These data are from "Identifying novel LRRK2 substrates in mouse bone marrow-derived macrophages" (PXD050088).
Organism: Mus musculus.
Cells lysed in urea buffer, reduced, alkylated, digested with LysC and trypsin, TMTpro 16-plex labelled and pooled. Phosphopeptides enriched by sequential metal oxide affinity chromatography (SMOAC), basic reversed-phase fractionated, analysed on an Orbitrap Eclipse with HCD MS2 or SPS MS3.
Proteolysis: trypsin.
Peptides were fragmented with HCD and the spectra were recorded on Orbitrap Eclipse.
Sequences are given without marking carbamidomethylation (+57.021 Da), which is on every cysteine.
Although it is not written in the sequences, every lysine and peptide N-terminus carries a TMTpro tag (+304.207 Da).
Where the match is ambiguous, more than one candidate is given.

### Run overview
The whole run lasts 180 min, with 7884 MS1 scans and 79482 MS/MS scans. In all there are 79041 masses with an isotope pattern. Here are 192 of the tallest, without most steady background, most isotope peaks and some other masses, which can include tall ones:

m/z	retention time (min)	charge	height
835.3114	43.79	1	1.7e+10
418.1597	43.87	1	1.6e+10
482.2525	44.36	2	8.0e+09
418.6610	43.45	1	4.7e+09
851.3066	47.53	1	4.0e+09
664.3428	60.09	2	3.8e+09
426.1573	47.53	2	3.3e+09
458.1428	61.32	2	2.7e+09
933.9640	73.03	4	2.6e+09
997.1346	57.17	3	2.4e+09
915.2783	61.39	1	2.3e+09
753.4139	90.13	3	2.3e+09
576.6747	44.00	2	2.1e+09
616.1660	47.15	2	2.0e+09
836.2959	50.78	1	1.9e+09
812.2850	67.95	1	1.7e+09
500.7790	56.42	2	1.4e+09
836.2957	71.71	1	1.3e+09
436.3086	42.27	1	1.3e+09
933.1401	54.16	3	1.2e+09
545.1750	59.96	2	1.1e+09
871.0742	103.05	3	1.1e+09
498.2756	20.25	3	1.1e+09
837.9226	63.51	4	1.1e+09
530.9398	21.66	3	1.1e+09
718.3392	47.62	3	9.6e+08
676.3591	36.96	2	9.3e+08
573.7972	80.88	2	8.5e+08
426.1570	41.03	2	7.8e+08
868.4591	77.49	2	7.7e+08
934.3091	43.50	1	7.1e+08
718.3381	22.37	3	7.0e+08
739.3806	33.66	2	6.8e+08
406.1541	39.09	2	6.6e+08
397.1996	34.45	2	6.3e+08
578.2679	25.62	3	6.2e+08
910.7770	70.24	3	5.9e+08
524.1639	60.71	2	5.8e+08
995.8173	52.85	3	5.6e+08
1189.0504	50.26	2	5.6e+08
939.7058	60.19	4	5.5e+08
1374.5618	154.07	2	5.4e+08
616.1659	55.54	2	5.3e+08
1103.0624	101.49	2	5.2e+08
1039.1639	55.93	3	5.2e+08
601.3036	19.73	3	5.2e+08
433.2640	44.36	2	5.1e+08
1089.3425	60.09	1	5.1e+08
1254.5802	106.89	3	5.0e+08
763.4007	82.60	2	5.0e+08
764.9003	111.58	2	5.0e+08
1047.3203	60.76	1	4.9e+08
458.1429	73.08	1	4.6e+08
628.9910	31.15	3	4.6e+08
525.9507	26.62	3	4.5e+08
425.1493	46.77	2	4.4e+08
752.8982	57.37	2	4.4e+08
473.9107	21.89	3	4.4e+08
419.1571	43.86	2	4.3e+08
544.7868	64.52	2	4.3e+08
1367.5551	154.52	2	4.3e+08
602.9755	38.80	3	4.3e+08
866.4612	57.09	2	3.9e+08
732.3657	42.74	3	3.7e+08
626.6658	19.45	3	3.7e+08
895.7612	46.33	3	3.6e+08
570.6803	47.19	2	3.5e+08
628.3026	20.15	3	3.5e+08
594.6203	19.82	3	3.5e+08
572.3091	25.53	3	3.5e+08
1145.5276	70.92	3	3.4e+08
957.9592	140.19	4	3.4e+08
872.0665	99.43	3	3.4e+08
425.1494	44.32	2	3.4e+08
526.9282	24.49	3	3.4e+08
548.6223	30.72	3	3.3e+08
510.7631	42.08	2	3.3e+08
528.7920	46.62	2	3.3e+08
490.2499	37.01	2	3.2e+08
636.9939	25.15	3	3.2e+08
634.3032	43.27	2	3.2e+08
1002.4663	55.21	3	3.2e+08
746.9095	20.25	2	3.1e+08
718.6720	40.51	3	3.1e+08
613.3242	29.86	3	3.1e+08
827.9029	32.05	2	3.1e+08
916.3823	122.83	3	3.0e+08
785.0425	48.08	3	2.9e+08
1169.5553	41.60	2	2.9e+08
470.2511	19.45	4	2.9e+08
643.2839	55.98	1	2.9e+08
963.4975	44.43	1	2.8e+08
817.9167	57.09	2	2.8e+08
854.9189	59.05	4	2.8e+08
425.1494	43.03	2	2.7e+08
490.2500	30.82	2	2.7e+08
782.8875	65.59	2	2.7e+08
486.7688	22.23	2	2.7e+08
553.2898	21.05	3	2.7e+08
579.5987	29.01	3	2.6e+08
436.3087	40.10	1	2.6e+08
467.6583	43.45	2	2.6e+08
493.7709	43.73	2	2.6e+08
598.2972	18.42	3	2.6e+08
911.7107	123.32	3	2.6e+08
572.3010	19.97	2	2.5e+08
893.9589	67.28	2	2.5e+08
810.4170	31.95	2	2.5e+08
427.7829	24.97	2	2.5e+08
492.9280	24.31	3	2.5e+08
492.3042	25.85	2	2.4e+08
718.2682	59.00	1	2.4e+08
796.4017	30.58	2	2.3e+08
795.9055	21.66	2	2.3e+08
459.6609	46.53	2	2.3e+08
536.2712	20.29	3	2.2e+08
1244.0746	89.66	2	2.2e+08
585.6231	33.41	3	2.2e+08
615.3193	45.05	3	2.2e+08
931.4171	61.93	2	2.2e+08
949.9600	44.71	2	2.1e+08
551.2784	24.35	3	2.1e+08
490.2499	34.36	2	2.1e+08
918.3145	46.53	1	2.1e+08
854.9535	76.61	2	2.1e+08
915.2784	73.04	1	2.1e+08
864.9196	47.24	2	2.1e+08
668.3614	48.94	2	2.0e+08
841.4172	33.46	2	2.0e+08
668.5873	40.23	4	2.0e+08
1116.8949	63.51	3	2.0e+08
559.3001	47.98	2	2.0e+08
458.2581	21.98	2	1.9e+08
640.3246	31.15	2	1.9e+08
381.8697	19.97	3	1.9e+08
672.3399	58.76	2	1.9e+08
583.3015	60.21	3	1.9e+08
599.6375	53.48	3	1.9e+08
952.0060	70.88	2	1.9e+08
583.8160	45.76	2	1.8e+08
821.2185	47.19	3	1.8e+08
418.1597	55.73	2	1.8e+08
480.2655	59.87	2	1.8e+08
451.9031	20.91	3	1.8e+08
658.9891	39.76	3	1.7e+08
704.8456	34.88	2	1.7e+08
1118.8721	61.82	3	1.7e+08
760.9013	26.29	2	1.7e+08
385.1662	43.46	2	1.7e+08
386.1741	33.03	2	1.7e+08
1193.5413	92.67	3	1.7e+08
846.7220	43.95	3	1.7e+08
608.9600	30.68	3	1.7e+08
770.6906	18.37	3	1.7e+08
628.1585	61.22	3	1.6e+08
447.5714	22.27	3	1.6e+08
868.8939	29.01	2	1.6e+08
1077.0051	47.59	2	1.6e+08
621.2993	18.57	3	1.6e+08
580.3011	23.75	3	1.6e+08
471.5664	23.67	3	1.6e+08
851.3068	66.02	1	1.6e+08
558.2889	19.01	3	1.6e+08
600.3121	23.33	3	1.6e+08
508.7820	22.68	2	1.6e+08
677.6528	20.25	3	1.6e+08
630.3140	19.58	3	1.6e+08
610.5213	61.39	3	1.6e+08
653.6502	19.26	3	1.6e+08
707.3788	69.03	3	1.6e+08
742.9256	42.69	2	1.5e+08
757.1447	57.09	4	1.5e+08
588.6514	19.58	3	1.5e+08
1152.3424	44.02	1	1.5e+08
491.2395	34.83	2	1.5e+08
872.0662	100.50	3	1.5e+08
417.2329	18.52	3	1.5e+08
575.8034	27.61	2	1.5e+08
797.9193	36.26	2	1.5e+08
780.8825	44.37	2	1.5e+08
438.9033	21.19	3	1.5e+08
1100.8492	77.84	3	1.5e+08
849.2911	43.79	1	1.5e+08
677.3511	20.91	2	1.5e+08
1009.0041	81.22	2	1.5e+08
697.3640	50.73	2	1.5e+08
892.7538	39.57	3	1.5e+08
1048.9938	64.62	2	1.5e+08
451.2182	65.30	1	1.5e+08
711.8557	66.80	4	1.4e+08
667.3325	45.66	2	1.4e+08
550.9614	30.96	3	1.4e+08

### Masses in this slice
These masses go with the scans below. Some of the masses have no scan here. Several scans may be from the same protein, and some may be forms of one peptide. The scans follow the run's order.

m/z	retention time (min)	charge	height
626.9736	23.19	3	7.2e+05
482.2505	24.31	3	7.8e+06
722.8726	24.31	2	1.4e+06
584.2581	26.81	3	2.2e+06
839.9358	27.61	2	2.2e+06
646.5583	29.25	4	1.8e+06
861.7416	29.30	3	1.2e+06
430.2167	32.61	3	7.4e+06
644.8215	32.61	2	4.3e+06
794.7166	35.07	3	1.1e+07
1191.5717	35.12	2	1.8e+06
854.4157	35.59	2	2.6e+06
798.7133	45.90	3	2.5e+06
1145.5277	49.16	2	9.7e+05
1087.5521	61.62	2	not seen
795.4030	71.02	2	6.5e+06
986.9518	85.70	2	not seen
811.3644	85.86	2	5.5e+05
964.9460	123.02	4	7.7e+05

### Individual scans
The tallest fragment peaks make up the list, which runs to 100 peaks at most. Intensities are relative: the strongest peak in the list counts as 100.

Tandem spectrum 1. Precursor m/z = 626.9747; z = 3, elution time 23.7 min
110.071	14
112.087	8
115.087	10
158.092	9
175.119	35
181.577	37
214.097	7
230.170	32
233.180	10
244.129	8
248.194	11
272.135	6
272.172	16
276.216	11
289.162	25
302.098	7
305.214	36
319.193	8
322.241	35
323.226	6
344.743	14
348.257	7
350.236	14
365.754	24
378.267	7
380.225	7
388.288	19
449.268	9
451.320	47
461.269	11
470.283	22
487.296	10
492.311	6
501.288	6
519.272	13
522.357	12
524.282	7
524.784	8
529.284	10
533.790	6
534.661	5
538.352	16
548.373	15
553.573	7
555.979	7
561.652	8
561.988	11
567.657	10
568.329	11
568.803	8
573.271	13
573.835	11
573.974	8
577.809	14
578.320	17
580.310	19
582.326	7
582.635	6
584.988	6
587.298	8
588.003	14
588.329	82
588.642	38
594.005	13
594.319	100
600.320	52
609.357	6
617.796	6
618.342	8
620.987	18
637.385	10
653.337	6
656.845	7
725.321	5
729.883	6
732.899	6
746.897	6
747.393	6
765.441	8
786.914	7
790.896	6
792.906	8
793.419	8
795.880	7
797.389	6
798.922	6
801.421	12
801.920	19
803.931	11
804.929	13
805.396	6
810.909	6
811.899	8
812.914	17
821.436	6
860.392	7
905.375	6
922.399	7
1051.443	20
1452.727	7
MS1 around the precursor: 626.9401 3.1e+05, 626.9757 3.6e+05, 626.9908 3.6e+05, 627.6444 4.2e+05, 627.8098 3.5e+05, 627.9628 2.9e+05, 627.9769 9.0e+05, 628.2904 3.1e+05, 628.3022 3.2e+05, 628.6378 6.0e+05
Peptide candidates: unknown

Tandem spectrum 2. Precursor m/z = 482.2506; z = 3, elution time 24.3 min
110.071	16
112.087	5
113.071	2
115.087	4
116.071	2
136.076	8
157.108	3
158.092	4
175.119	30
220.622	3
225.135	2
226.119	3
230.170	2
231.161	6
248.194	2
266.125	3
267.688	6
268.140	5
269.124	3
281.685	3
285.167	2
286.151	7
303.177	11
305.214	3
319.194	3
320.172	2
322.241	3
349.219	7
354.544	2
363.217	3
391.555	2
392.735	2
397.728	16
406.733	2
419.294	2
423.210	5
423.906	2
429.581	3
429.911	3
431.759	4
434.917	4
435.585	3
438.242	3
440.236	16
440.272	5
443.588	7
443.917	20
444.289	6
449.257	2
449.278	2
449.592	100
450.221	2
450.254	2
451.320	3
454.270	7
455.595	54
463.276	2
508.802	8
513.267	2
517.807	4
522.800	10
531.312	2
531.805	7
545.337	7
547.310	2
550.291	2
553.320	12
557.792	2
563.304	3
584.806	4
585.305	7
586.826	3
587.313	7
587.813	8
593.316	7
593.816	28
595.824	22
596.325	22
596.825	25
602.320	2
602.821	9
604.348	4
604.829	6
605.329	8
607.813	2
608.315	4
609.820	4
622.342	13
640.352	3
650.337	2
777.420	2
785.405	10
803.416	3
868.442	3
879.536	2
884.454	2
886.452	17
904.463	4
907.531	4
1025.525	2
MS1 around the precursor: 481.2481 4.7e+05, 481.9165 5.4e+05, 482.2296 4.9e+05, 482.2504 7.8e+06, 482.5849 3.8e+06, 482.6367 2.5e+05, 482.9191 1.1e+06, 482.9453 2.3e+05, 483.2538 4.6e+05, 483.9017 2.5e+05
Peptide candidates:
* RTYS(ph)LHQR (99%)
Peak assignments:
- imm H, 110.071
- imm R-NH3, 112.087
- imm Y, 136.076
- y1-H2O+, 157.108
- y1-NH3+, 158.092
- y1+, 175.119
- y3++, 220.622
- b1++, 231.161
- int HQ, 266.125
- b2++, 281.685
- y2-H2O+, 285.167
- y2-NH3+, 286.151
- y2+, 303.177
- whole tag, 305.214
- b3++, 363.217
- b4-H3PO4++, 397.728
- y3-NH3+, 423.210
- y3+, 440.236
- p-H3PO4+++, 449.592
- b5-H3PO4++, 454.270
- b6-H3PO4++, 522.800
- b2-NH3+, 545.337
- y4+, 553.320
- b7-H3PO4++, 586.826
- y5-H3PO4+, 622.342
- y6-H3PO4+, 785.405
- y7-H3PO4+, 886.452
- b5-H3PO4+, 907.531

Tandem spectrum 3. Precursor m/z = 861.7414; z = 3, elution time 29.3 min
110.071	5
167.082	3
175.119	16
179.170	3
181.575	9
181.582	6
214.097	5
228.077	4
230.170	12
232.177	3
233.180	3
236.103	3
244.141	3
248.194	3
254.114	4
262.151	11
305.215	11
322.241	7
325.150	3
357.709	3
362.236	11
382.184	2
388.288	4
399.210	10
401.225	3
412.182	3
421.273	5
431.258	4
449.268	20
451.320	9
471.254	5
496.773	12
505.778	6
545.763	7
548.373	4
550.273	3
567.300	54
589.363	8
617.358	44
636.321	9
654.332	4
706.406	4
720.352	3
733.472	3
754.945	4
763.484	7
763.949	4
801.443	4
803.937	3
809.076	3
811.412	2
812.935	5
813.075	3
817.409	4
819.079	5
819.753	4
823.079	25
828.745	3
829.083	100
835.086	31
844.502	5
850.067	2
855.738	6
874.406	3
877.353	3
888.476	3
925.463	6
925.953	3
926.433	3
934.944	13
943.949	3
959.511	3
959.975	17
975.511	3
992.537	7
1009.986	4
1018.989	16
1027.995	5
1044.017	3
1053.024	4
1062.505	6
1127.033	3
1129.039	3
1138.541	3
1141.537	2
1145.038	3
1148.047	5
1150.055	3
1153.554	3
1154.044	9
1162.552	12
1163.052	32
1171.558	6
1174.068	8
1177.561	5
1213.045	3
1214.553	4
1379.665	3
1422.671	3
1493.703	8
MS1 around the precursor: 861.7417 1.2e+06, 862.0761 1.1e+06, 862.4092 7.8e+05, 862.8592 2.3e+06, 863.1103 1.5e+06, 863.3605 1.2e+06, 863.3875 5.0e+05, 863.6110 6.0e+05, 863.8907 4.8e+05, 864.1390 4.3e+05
Peptide candidates:
* GSPAPSSASSSASDLSRS(ph)PAHSR (85%)
* GSPAPSSASSSASDLS(ph)RSPAHSR (10%)
Peak assignments for the leading candidate:
- imm H, 110.071
- y1+, 175.119
- y2-H2O+, 244.141
- y2+, 262.151
- whole tag, 305.215
- b1+, 362.236
- y3-NH3+, 382.184
- y3+, 399.210
- a2+, 421.273
- b2-H2O+, 431.258
- b2+, 449.268
- y9-H3PO4++, 496.773
- y9++, 545.763
- y5-NH3+, 550.273
- y5+, 567.300
- a4+, 589.363
- b4+, 617.358
- y6-H3PO4+, 636.321
- y14-H3PO4++, 720.352
- b6+, 801.443
- p-H3PO4+++, 829.083
- p-H2O+++, 855.738
- b7+, 888.476
- b17++, 925.463
- y19-H3PO4++, 934.944
- b8+, 959.511
- b18-H3PO4++, 959.975
- y9-H3PO4+, 992.537
- y21-H3PO4++, 1018.989
- b20-H3PO4++, 1044.017
- y22-H3PO4++, 1062.505
- b14+, 1493.703

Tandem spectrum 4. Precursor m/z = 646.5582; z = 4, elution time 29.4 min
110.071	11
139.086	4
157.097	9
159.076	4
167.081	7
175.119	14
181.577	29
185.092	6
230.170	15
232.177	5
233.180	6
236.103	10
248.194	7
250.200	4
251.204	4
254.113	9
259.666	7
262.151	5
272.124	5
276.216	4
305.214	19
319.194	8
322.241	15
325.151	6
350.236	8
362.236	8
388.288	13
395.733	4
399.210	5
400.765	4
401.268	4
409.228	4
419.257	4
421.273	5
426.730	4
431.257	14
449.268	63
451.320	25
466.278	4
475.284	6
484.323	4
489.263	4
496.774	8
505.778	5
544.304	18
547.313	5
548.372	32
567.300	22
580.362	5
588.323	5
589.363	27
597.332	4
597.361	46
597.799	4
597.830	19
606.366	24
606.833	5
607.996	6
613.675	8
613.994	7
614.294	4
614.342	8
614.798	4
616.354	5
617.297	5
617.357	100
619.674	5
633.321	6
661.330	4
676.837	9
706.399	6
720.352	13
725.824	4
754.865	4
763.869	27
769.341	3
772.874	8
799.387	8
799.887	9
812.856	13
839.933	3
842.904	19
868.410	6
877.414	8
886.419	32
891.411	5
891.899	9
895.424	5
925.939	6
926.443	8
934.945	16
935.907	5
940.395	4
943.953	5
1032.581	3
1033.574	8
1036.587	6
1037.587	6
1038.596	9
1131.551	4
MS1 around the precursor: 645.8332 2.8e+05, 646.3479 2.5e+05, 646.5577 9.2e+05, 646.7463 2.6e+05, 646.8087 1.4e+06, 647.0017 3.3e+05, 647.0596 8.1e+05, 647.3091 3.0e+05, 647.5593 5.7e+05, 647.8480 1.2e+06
The same neutral mass as scan 3, at another charge and at about the same time. Recurring here: that scan's b1+, b2+, b4+, y1+, y2+, y3+ and y5+.
Peptide candidates:
* GSPAPSSASSSASDLSRS(ph)PAHSR (65%)
* GSPAPSSASSSAS(ph)DLSRSPAHSR (15%)
* GSPAPSSASSSASDLS(ph)RSPAHSR (15%)
Peak assignments for the leading candidate:
- imm H, 110.071
- y1+, 175.119
- int PSS-H2O, 254.113
- y2+, 262.151
- int PSS, 272.124
- whole tag, 305.214
- b1+, 362.236
- y3+, 399.210
- a2+, 421.273
- b2-H2O+, 431.257
- b2+, 449.268
- y9-H3PO4++, 496.774
- y5+, 567.300
- a4+, 589.363
- y11-H3PO4++, 597.799
- b4+, 617.357
- y12-H3PO4++, 633.321
- y13-H3PO4++, 676.837
- y14-H3PO4++, 720.352
- y13++, 725.824
- y15-H3PO4++, 763.869
- y14++, 769.341
- y16-H3PO4++, 799.387
- y16-H3PO4++ isotope, 799.887
- y15++, 812.856
- y17-H3PO4++, 842.904
- y18-H3PO4++, 886.419
- y17++, 891.899
- y19-H3PO4++, 934.945

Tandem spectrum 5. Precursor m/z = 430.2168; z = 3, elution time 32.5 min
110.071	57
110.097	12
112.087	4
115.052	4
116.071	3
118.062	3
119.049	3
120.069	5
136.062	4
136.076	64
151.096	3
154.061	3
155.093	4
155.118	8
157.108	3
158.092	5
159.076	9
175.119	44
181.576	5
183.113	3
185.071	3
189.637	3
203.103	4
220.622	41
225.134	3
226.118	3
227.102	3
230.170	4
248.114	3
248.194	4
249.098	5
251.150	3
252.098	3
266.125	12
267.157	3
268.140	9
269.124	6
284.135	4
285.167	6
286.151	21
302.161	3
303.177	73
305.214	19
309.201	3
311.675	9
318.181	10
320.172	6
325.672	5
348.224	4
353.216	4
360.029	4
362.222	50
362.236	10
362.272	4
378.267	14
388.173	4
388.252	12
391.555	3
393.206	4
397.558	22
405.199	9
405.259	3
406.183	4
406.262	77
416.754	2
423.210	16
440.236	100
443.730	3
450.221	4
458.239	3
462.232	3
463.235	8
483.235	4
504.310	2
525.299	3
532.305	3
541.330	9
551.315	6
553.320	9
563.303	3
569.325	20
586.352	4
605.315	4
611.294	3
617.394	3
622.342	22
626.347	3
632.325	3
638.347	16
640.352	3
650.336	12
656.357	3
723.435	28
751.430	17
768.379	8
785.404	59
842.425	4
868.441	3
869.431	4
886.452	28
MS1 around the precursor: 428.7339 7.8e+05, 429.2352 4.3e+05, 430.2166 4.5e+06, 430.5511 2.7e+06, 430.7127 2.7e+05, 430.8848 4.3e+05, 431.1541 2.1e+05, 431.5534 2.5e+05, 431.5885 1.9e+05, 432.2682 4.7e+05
Relative to scan 2, the neutral mass is about 156.10 Da lighter. The peaks in common include that scan's y1+, y2+, y3+, y3++ and y4+.
Peptide candidates:
* TYS(ph)LHQR (99%)
Peak assignments:
- imm H, 110.071
- imm R-NH3, 112.087
- imm Y, 136.076
- y1-H2O+, 157.108
- y1-NH3+, 158.092
- y1+, 175.119
- y3++, 220.622
- int LH, 251.150
- int HQ, 266.125
- y2-H2O+, 285.167
- y2-NH3+, 286.151
- y2+, 303.177
- whole tag, 305.214
- y5-H3PO4++, 311.675
- a1+, 378.267
- y6-H3PO4++, 393.206
- p-H3PO4+++, 397.558
- b1+, 406.262
- y3-NH3+, 423.210
- y3+, 440.236
- a2+, 541.330
- b2-H2O+, 551.315
- y4+, 553.320
- b2+, 569.325
- y5-H3PO4+, 622.342
- b3-H3PO4+, 638.347
- b4-H3PO4+, 751.430
- y6-H3PO4+, 785.404

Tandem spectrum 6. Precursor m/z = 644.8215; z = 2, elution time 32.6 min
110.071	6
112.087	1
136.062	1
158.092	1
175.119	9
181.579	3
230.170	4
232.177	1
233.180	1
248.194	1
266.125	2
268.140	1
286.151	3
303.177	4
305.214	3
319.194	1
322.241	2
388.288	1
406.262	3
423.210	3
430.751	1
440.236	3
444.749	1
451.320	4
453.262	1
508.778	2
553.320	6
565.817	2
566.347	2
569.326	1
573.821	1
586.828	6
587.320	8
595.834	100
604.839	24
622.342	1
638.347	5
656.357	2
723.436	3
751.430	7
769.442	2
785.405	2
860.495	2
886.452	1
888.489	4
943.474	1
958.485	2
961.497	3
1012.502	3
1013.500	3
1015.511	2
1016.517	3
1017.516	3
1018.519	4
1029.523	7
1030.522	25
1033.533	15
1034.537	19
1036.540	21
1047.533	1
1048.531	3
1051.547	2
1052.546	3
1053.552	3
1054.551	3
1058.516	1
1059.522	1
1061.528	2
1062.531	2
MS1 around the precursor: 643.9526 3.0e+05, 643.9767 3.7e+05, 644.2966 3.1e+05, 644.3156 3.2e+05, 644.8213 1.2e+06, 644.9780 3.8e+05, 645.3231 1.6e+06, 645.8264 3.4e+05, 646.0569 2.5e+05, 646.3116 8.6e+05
The same neutral mass as scan 5, in a different charge state and at about the same time. Recurring here: scan 5's b1+, b2+, y1+, y2+, y3+ and y4+.
Peptide candidates:
* TYS(ph)LHQR (99%)
Peak assignments:
- imm H, 110.071
- imm R-NH3, 112.087
- y1-NH3+, 158.092
- y1+, 175.119
- int HQ, 266.125
- y2-NH3+, 286.151
- y2+, 303.177
- whole tag, 305.214
- b1+, 406.262
- y3-NH3+, 423.210
- y3+, 440.236
- b5-H3PO4++, 444.749
- b6-H3PO4++, 508.778
- y4+, 553.320
- b2+, 569.326
- p-H3PO4++, 595.834
- y5-H3PO4+, 622.342
- b3-H3PO4+, 638.347
- b4-H3PO4+, 751.430
- y6-H3PO4+, 785.405
- b5-H3PO4+, 888.489

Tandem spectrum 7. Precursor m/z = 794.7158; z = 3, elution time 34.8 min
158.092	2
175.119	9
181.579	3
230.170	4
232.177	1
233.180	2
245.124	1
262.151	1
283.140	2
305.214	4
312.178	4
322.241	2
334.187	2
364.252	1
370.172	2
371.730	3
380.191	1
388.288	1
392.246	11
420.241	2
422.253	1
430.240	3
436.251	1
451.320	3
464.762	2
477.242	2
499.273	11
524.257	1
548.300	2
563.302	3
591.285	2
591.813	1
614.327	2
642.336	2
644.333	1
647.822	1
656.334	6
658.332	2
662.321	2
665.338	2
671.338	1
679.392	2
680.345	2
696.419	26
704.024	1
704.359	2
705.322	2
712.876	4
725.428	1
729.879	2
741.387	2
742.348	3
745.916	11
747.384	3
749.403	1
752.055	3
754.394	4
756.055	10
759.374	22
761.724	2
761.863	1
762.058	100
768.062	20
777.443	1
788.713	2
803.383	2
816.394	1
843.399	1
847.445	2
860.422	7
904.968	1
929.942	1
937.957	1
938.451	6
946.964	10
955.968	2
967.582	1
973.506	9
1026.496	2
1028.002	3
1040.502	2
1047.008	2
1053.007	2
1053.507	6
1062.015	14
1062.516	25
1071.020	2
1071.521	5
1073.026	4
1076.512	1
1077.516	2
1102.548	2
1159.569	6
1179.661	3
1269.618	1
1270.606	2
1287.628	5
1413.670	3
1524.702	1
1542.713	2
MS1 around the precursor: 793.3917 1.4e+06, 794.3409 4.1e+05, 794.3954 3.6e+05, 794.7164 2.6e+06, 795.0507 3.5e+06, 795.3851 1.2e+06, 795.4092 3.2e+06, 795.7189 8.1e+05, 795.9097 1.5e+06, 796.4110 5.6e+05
Peptide candidates:
* SPPREGS(ph)QGELTPANSQSR (99%)
Peak assignments:
- y1-NH3+, 158.092
- y1+, 175.119
- y2-NH3+, 245.124
- y2+, 262.151
- int PAN, 283.140
- whole tag, 305.214
- a1+, 364.252
- int PANS, 370.172
- b4++, 371.730
- y7++, 380.191
- b1+, 392.246
- b5++, 436.251
- b6++, 464.762
- y4+, 477.242
- b7-H3PO4++, 499.273
- b8-H3PO4++, 563.302
- y5+, 591.285
- b9-H3PO4++, 591.813
- b10-H3PO4++, 656.334
- y6+, 662.321
- b10++, 705.322
- b11-H3PO4++, 712.876
- b4-NH3+, 725.428
- y7-NH3+, 742.348
- y7+, 759.374
- b11++, 761.863
- p-H3PO4+++, 762.058
- p-H2O+++, 788.713
- b12-H2O++, 803.383
- y8-NH3+, 843.399
- b14-H3PO4++, 847.445
- y8+, 860.422
- y18-H3PO4++, 946.964
- y9+, 973.506
- y10+, 1102.548
- y11+, 1159.569
- y12-H2O+, 1269.618
- y12-NH3+, 1270.606
- y12+, 1287.628
- y14-H3PO4+, 1413.670
- y15-H3PO4+, 1542.713

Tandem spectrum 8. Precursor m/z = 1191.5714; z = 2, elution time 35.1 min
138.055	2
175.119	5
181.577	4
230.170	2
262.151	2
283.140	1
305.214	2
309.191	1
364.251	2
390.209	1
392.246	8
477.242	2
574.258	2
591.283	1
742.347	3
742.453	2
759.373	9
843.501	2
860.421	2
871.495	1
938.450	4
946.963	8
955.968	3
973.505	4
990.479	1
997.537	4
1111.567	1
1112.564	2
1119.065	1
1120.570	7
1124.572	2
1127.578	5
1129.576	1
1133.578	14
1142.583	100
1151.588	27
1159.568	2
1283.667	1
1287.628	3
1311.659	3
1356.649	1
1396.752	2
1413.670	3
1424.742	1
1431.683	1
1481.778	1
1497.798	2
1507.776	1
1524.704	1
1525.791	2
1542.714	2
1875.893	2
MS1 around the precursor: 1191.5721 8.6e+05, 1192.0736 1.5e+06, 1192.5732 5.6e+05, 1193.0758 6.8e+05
Same neutral mass as scan 7, in a different charge state and at about the same time. The peaks in common include that scan's y2+, y4+, y5+, y7+, y8+, y9+, y11+ and y12+.
Peptide candidates:
* SPPREGS(ph)QGELTPANSQSR (99%)
Peak assignments:
- y1+, 175.119
- y2+, 262.151
- int PAN, 283.140
- whole tag, 305.214
- a1+, 364.251
- y3+, 390.209
- b1+, 392.246
- y4+, 477.242
- y5-NH3+, 574.258
- y5+, 591.283
- y7-NH3+, 742.347
- b4+, 742.453
- y7+, 759.373
- a5+, 843.501
- y8+, 860.421
- b5+, 871.495
- y18-H3PO4++, 946.963
- y9+, 973.505
- b7-H3PO4+, 997.537
- p-H3PO4++, 1142.583
- y11+, 1159.568
- y12+, 1287.628
- b10-H3PO4+, 1311.659
- y13-H3PO4+, 1356.649
- y14-H3PO4+, 1413.670
- b11-H3PO4+, 1424.742
- b12-H3PO4+, 1525.791
- y15-H3PO4+, 1542.714

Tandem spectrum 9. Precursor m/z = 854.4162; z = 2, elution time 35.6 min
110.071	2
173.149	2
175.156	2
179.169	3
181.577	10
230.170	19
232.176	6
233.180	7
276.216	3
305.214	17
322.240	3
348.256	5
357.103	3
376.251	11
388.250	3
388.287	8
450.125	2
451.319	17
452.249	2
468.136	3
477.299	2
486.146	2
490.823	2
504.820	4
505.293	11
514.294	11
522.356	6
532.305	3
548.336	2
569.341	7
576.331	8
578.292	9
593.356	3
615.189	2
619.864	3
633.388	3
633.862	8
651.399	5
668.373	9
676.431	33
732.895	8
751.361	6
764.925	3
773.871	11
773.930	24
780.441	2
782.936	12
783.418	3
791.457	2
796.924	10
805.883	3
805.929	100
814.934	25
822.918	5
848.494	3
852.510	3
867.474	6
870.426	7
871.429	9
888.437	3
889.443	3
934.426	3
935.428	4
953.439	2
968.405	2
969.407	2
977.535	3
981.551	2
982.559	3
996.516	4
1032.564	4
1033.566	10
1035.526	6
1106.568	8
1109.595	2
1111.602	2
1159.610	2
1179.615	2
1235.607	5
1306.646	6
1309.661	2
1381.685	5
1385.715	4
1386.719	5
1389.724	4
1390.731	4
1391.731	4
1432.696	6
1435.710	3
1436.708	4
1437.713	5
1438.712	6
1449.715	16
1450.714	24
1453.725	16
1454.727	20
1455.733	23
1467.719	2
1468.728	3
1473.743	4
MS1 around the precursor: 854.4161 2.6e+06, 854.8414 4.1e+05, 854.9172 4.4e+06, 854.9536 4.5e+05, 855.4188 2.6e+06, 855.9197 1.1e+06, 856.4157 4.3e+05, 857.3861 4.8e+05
Peptide candidates:
* M(ox)GS(ph)PGSDPQK (90%)
Peak assignments:
- whole tag, 305.214
- y1+, 451.319
- b1+, 452.249
- b3-H3PO4+, 578.292
- y3+, 676.431
- y4+, 791.457
- b7-H3PO4+, 934.426
- b7-CH4SO+, 968.405
- b7-CH4SO+ isotope, 969.407
- y7+, 1032.564

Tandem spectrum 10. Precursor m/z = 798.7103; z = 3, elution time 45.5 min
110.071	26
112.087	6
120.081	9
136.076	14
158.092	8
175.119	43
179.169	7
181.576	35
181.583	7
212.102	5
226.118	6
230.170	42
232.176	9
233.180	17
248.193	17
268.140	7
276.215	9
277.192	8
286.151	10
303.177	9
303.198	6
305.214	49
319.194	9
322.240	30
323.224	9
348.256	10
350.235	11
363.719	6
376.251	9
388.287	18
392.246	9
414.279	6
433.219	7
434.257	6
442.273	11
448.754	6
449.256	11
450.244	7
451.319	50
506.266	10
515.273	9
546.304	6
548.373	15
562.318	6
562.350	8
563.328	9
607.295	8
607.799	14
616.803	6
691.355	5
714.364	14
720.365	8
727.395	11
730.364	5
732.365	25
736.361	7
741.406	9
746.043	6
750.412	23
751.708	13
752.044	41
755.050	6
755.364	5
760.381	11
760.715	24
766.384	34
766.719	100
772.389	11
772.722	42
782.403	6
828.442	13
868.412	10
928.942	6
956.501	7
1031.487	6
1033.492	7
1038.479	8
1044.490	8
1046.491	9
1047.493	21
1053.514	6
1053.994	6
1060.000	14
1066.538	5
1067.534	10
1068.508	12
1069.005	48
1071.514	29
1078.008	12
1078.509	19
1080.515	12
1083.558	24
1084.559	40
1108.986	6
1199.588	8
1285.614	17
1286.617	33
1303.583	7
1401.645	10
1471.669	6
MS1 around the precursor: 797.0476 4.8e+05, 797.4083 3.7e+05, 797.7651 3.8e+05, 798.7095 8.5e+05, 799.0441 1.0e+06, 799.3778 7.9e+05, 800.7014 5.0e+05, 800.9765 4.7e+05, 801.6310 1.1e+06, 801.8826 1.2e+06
Peptide candidates:
* HGARTS(ph)DSDQQTYLFQR (75%)
* HGART(ph)SDSDQQTYLFQR (25%)
Peak assignments for the leading candidate:
- imm H, 110.071
- imm R-NH3, 112.087
- imm F, 120.081
- imm Y, 136.076
- y1-NH3+, 158.092
- y1+, 175.119
- y2-NH3+, 286.151
- y2+, 303.177
- whole tag, 305.214
- b4++, 363.719
- a1+, 414.279
- y3-NH3+, 433.219
- b1+, 442.273
- b6-H3PO4++, 448.754
- y3+, 450.244
- b7-H3PO4++, 506.266
- y4-NH3+, 546.304
- y4+, 563.328
- b9-H3PO4++, 607.295
- y8-NH3+, 1066.538
- y8+, 1083.558
- y10+, 1285.614

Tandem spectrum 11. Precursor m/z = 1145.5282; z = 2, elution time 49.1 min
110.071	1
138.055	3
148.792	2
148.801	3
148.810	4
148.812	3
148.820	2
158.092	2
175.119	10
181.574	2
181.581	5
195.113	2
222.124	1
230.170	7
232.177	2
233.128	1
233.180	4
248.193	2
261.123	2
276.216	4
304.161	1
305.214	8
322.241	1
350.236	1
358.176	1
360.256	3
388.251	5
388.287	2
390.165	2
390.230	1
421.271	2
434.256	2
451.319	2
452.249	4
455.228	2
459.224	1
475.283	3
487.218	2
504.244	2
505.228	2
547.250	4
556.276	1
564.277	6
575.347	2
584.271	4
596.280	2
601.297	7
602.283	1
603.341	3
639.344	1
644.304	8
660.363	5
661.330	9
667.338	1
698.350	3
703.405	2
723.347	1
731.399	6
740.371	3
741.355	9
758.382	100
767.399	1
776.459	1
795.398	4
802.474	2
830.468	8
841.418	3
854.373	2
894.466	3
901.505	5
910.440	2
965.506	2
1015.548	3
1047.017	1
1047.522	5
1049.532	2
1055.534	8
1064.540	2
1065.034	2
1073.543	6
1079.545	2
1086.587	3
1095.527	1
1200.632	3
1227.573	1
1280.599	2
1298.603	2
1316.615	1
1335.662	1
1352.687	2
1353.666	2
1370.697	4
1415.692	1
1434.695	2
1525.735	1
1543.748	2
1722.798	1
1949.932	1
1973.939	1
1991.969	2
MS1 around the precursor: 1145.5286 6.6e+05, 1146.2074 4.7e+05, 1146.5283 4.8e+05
Peptide candidates:
* M(ox)SQGAVANANST(ph)PPPYER (95%)
Peak assignments:
- y1-NH3+, 158.092
- y1+, 175.119
- int PP, 195.113
- int PY-CO, 233.128
- int PY, 261.123
- y2+, 304.161
- whole tag, 305.214
- int PPY, 358.176
- int PYE, 390.165
- b1+, 452.249
- int PPPY, 455.228
- b2-CH4SO+, 475.283
- int PPYE, 487.218
- y4-NH3+, 547.250
- y4+, 564.277
- int PPPYE, 584.271
- b3-CH4SO+, 603.341
- a3+, 639.344
- y5-NH3+, 644.304
- b4-CH4SO+, 660.363
- y5+, 661.330
- b3+, 667.338
- b5-CH4SO+, 731.399
- y6-H2O+, 740.371
- y6-NH3+, 741.355
- y6+, 758.382
- a5+, 767.399
- b5+, 795.398
- b6-CH4SO+, 830.468
- y7-H3PO4+, 841.418
- b6+, 894.466
- b7-CH4SO+, 901.505
- b7+, 965.506
- b8-CH4SO+, 1015.548
- b8+, 1079.545
- b9-CH4SO+, 1086.587
- b10-CH4SO+, 1200.632
- y11-H3PO4+, 1227.573
- y12-H3PO4+, 1298.603
- b12-H3PO4+, 1434.695
- y15-H3PO4+, 1525.735

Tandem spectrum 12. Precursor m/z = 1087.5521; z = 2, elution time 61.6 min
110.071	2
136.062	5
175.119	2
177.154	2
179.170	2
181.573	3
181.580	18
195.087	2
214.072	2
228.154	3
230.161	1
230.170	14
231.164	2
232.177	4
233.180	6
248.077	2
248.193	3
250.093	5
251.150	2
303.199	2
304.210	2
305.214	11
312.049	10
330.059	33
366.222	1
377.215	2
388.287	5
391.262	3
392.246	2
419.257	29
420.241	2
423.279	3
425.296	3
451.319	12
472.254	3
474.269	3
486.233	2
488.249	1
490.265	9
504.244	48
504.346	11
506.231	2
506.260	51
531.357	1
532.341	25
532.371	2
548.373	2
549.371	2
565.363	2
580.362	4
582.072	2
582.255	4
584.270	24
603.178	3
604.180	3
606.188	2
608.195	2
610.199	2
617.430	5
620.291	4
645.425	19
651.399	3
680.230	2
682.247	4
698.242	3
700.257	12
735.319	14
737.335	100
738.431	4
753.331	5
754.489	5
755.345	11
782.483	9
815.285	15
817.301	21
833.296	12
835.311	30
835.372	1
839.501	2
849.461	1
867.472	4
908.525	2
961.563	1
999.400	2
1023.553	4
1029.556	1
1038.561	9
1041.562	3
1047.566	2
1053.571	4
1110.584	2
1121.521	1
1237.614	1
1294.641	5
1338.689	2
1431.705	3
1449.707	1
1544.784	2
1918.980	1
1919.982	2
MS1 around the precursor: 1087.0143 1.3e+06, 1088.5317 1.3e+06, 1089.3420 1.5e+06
Peptide candidates:
* NIIHGS(ph)DSVESAEK (95%)
Peak assignments:
- imm H, 110.071
- whole tag, 305.214
- a1+, 391.262
- b1+, 419.257
- y1+, 451.319
- a2+, 504.346
- b2+, 532.341
- y2+, 580.362
- a3+, 617.430
- b3+, 645.425
- y3+, 651.399
- y4+, 738.431
- a4+, 754.489
- b4+, 782.483
- b5+, 839.501
- y5-H2O+, 849.461
- y5+, 867.472
- b6-H3PO4+, 908.525
- b7-H3PO4+, 1023.553
- p-H3PO4++, 1038.561
- y7+, 1053.571
- b8-H3PO4+, 1110.584
- b7+, 1121.521
- y9-H3PO4+, 1237.614
- y10-H3PO4+, 1294.641
- b10-H3PO4+, 1338.689
- y11-H3PO4+, 1431.705
- y12-H3PO4+, 1544.784

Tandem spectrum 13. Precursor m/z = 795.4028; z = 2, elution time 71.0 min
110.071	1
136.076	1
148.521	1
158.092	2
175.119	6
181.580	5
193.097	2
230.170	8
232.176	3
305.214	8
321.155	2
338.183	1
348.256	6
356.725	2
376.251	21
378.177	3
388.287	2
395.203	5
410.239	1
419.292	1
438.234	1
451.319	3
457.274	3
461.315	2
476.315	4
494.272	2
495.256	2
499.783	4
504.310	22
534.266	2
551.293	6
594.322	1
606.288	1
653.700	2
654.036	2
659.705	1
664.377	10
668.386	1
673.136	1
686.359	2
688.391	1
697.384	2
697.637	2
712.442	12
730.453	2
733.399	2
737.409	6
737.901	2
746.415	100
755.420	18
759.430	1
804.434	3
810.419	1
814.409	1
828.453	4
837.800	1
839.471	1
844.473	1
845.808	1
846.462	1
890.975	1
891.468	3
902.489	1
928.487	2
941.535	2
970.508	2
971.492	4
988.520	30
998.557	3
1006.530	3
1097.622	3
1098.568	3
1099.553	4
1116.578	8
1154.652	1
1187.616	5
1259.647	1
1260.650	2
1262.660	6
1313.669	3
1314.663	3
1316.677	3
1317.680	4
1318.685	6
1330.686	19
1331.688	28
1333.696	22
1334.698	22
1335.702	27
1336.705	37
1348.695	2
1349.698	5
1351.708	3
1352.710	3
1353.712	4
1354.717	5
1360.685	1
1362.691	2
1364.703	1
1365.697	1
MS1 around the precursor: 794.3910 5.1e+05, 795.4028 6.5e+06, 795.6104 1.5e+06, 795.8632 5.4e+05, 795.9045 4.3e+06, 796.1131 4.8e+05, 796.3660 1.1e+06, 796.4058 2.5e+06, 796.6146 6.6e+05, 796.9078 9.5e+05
Peptide candidates:
* AQPSAS(ph)LGVGYR (99%)
Peak assignments:
- imm Y, 136.076
- y1-NH3+, 158.092
- y1+, 175.119
- whole tag, 305.214
- y2-NH3+, 321.155
- y2+, 338.183
- a1+, 348.256
- b1+, 376.251
- y3-NH3+, 378.177
- y3+, 395.203
- a2+, 476.315
- y4+, 494.272
- b2+, 504.310
- y5-NH3+, 534.266
- y5+, 551.293
- y6+, 664.377
- b4+, 688.391
- y7-H3PO4+, 733.399
- p-H3PO4++, 746.415
- b5+, 759.430
- y8-H3PO4+, 804.434
- b6-H3PO4+, 828.453
- y9-H3PO4+, 891.468
- b7-H3PO4+, 941.535
- y10-H3PO4+, 988.520
- b8-H3PO4+, 998.557
- b9-H3PO4+, 1097.622
- y11-H3PO4+, 1116.578
- b10-H3PO4+, 1154.652

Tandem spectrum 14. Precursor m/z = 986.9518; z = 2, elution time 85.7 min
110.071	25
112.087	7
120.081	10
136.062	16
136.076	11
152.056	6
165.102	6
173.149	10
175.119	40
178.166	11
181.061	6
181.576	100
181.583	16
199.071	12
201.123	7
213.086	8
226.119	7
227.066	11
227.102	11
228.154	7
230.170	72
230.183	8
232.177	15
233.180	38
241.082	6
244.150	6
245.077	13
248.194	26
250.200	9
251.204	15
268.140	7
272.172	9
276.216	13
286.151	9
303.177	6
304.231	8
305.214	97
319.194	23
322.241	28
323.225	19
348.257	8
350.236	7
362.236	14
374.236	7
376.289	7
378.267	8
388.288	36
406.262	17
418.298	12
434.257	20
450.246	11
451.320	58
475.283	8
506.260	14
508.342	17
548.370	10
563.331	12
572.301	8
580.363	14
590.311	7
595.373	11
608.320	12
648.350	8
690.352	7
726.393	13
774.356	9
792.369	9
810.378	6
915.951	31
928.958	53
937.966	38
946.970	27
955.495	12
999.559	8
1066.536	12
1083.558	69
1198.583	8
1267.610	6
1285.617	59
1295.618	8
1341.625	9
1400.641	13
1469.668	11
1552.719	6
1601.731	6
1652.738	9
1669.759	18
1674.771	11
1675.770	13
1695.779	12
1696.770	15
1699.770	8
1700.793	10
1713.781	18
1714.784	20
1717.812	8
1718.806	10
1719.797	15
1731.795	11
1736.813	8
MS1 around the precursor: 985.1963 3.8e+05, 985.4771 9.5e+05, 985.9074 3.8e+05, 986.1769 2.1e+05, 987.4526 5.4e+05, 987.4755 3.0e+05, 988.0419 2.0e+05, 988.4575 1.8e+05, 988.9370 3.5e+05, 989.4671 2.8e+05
Peptide candidates:
* TS(ph)DSDQQTYLFQR (85%)
* TSDS(ph)DQQTYLFQR (15%)
Peak assignments for the leading candidate:
- imm R-NH3, 112.087
- imm F, 120.081
- imm Y, 136.076
- y1+, 175.119
- y2-NH3+, 286.151
- y2+, 303.177
- whole tag, 305.214
- a1+, 378.267
- b1+, 406.262
- y3+, 450.246
- b2-H3PO4+, 475.283
- int QTYL, 506.260
- y4+, 563.331
- b3-H3PO4+, 590.311
- y5+, 726.393
- b5-H3PO4+, 792.369
- p-H3PO4++, 937.966
- y7+, 955.495
- y8-NH3+, 1066.536
- y8+, 1083.558
- y9+, 1198.583
- y10-H2O+, 1267.610
- y10+, 1285.617
- y11+, 1400.641
- y12-H3PO4+, 1469.668
- b12-H3PO4+, 1700.793

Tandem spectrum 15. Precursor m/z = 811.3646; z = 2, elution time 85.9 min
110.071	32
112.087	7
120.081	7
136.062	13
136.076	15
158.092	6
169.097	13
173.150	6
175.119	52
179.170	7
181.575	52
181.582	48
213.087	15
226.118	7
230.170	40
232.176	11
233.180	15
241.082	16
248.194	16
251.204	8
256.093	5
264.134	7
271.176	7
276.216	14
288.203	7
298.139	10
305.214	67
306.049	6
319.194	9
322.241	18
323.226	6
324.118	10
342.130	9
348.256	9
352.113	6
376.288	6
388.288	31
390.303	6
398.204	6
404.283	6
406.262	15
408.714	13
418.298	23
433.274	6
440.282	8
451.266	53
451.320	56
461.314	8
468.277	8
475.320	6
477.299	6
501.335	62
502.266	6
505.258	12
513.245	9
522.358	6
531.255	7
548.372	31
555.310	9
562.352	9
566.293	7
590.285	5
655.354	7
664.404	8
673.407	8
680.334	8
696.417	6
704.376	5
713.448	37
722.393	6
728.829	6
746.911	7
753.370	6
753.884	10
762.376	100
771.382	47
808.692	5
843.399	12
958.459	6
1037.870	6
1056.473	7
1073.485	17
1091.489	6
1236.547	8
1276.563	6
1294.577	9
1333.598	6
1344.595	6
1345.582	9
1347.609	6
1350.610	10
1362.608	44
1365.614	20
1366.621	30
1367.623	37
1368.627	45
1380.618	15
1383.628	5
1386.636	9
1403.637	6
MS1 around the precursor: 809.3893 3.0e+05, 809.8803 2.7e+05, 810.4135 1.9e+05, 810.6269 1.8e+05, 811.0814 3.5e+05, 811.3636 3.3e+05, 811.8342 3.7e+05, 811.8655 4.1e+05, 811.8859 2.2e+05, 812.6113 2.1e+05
Peptide candidates:
* YSGS(ph)YNDYLR (95%)
* YS(ph)GSYNDYLR (5%)
Peak assignments for the leading candidate:
- imm R-NH3, 112.087
- imm Y, 136.076
- y1-NH3+, 158.092
- y1+, 175.119
- y2-NH3+, 271.176
- y2+, 288.203
- whole tag, 305.214
- a1+, 440.282
- y3+, 451.266
- b1+, 468.277
- b2+, 555.310
- y4+, 566.293
- y5+, 680.334
- p-H3PO4++, 762.376
- y6+, 843.399
- b6-H3PO4+, 958.459
- y9-H3PO4+, 1056.473
- b7-H3PO4+, 1073.485
- b8-H3PO4+, 1236.547

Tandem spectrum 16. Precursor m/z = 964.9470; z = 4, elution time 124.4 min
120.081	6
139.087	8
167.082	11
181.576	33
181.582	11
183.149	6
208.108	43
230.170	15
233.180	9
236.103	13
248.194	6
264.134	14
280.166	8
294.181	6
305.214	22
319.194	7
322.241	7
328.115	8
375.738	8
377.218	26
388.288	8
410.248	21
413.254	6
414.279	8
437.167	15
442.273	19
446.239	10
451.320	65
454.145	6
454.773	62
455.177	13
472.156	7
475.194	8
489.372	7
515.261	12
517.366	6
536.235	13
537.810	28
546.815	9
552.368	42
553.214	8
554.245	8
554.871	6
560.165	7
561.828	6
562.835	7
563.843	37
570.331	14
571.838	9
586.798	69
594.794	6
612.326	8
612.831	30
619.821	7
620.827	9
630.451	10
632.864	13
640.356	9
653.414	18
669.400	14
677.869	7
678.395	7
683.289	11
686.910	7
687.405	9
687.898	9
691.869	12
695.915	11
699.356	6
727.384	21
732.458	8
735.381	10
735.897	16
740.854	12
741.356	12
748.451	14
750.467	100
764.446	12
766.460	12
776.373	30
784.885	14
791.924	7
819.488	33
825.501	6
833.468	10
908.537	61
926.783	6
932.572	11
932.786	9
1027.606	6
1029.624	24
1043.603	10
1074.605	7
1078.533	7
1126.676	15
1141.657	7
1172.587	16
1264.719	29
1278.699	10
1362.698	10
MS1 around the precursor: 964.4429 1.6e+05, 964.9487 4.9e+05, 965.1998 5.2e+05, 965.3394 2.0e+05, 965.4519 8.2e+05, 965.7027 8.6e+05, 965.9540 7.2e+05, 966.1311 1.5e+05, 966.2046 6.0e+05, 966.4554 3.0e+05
Peptide candidates: not identified

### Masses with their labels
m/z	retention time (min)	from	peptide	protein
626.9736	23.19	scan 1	no label	-
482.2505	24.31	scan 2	RTYS(ph)LHQR	Nhsl3
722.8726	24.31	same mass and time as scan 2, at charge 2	RTYS(ph)LHQR	Nhsl3
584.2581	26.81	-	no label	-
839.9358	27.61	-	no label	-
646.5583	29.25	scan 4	GSPAPSSASSSASDLSRS(ph)PAHSR (site uncertain)	Gps1
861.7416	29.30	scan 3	GSPAPSSASSSASDLSRS(ph)PAHSR (site uncertain)	Gps1
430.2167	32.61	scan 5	TYS(ph)LHQR	Nhsl3
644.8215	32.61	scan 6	TYS(ph)LHQR	Nhsl3
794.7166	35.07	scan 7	SPPREGS(ph)QGELTPANSQSR	Gps1
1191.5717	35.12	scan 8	SPPREGS(ph)QGELTPANSQSR	Gps1
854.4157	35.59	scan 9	M(ox)GS(ph)PGSDPQK	Nhsl3
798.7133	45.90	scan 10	HGARTS(ph)DSDQQTYLFQR (site uncertain)	Optn
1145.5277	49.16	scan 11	M(ox)SQGAVANANST(ph)PPPYER	Rbm14
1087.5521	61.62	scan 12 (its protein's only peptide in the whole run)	NIIHGS(ph)DSVESAEK	Nme2 (rests on one peptide)
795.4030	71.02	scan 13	AQPSAS(ph)LGVGYR	Rbm14
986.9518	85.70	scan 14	TS(ph)DSDQQTYLFQR (site uncertain)	Optn
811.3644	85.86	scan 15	YSGS(ph)YNDYLR (site uncertain)	Rbm14
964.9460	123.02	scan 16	no label	-

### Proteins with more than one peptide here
- Scans 2, 5, 6 and 9: 3 peptides of NHS-like protein 3 (Nhsl3, A2A7S8). These scans cover residues 442-449 and 1001-1010 of its 1013 residues.
- Scans 3, 4, 7 and 8: 2 peptides of COP9 signalosome complex subunit 1 (Gps1, G3UXW9). These scans cover residues 3-25 and 503-521 of its 526 residues.
- Scans 10 and 14: 2 peptides of Optineurin (Optn, Q8K3K8). These scans cover residues 525-541 of its 584 residues.
- Scans 11, 13 and 15: 3 peptides of RNA-binding protein 14 (Rbm14, Q8C2Q3). These scans cover residues 251-262, 561-578 and 648-657 of its 669 residues.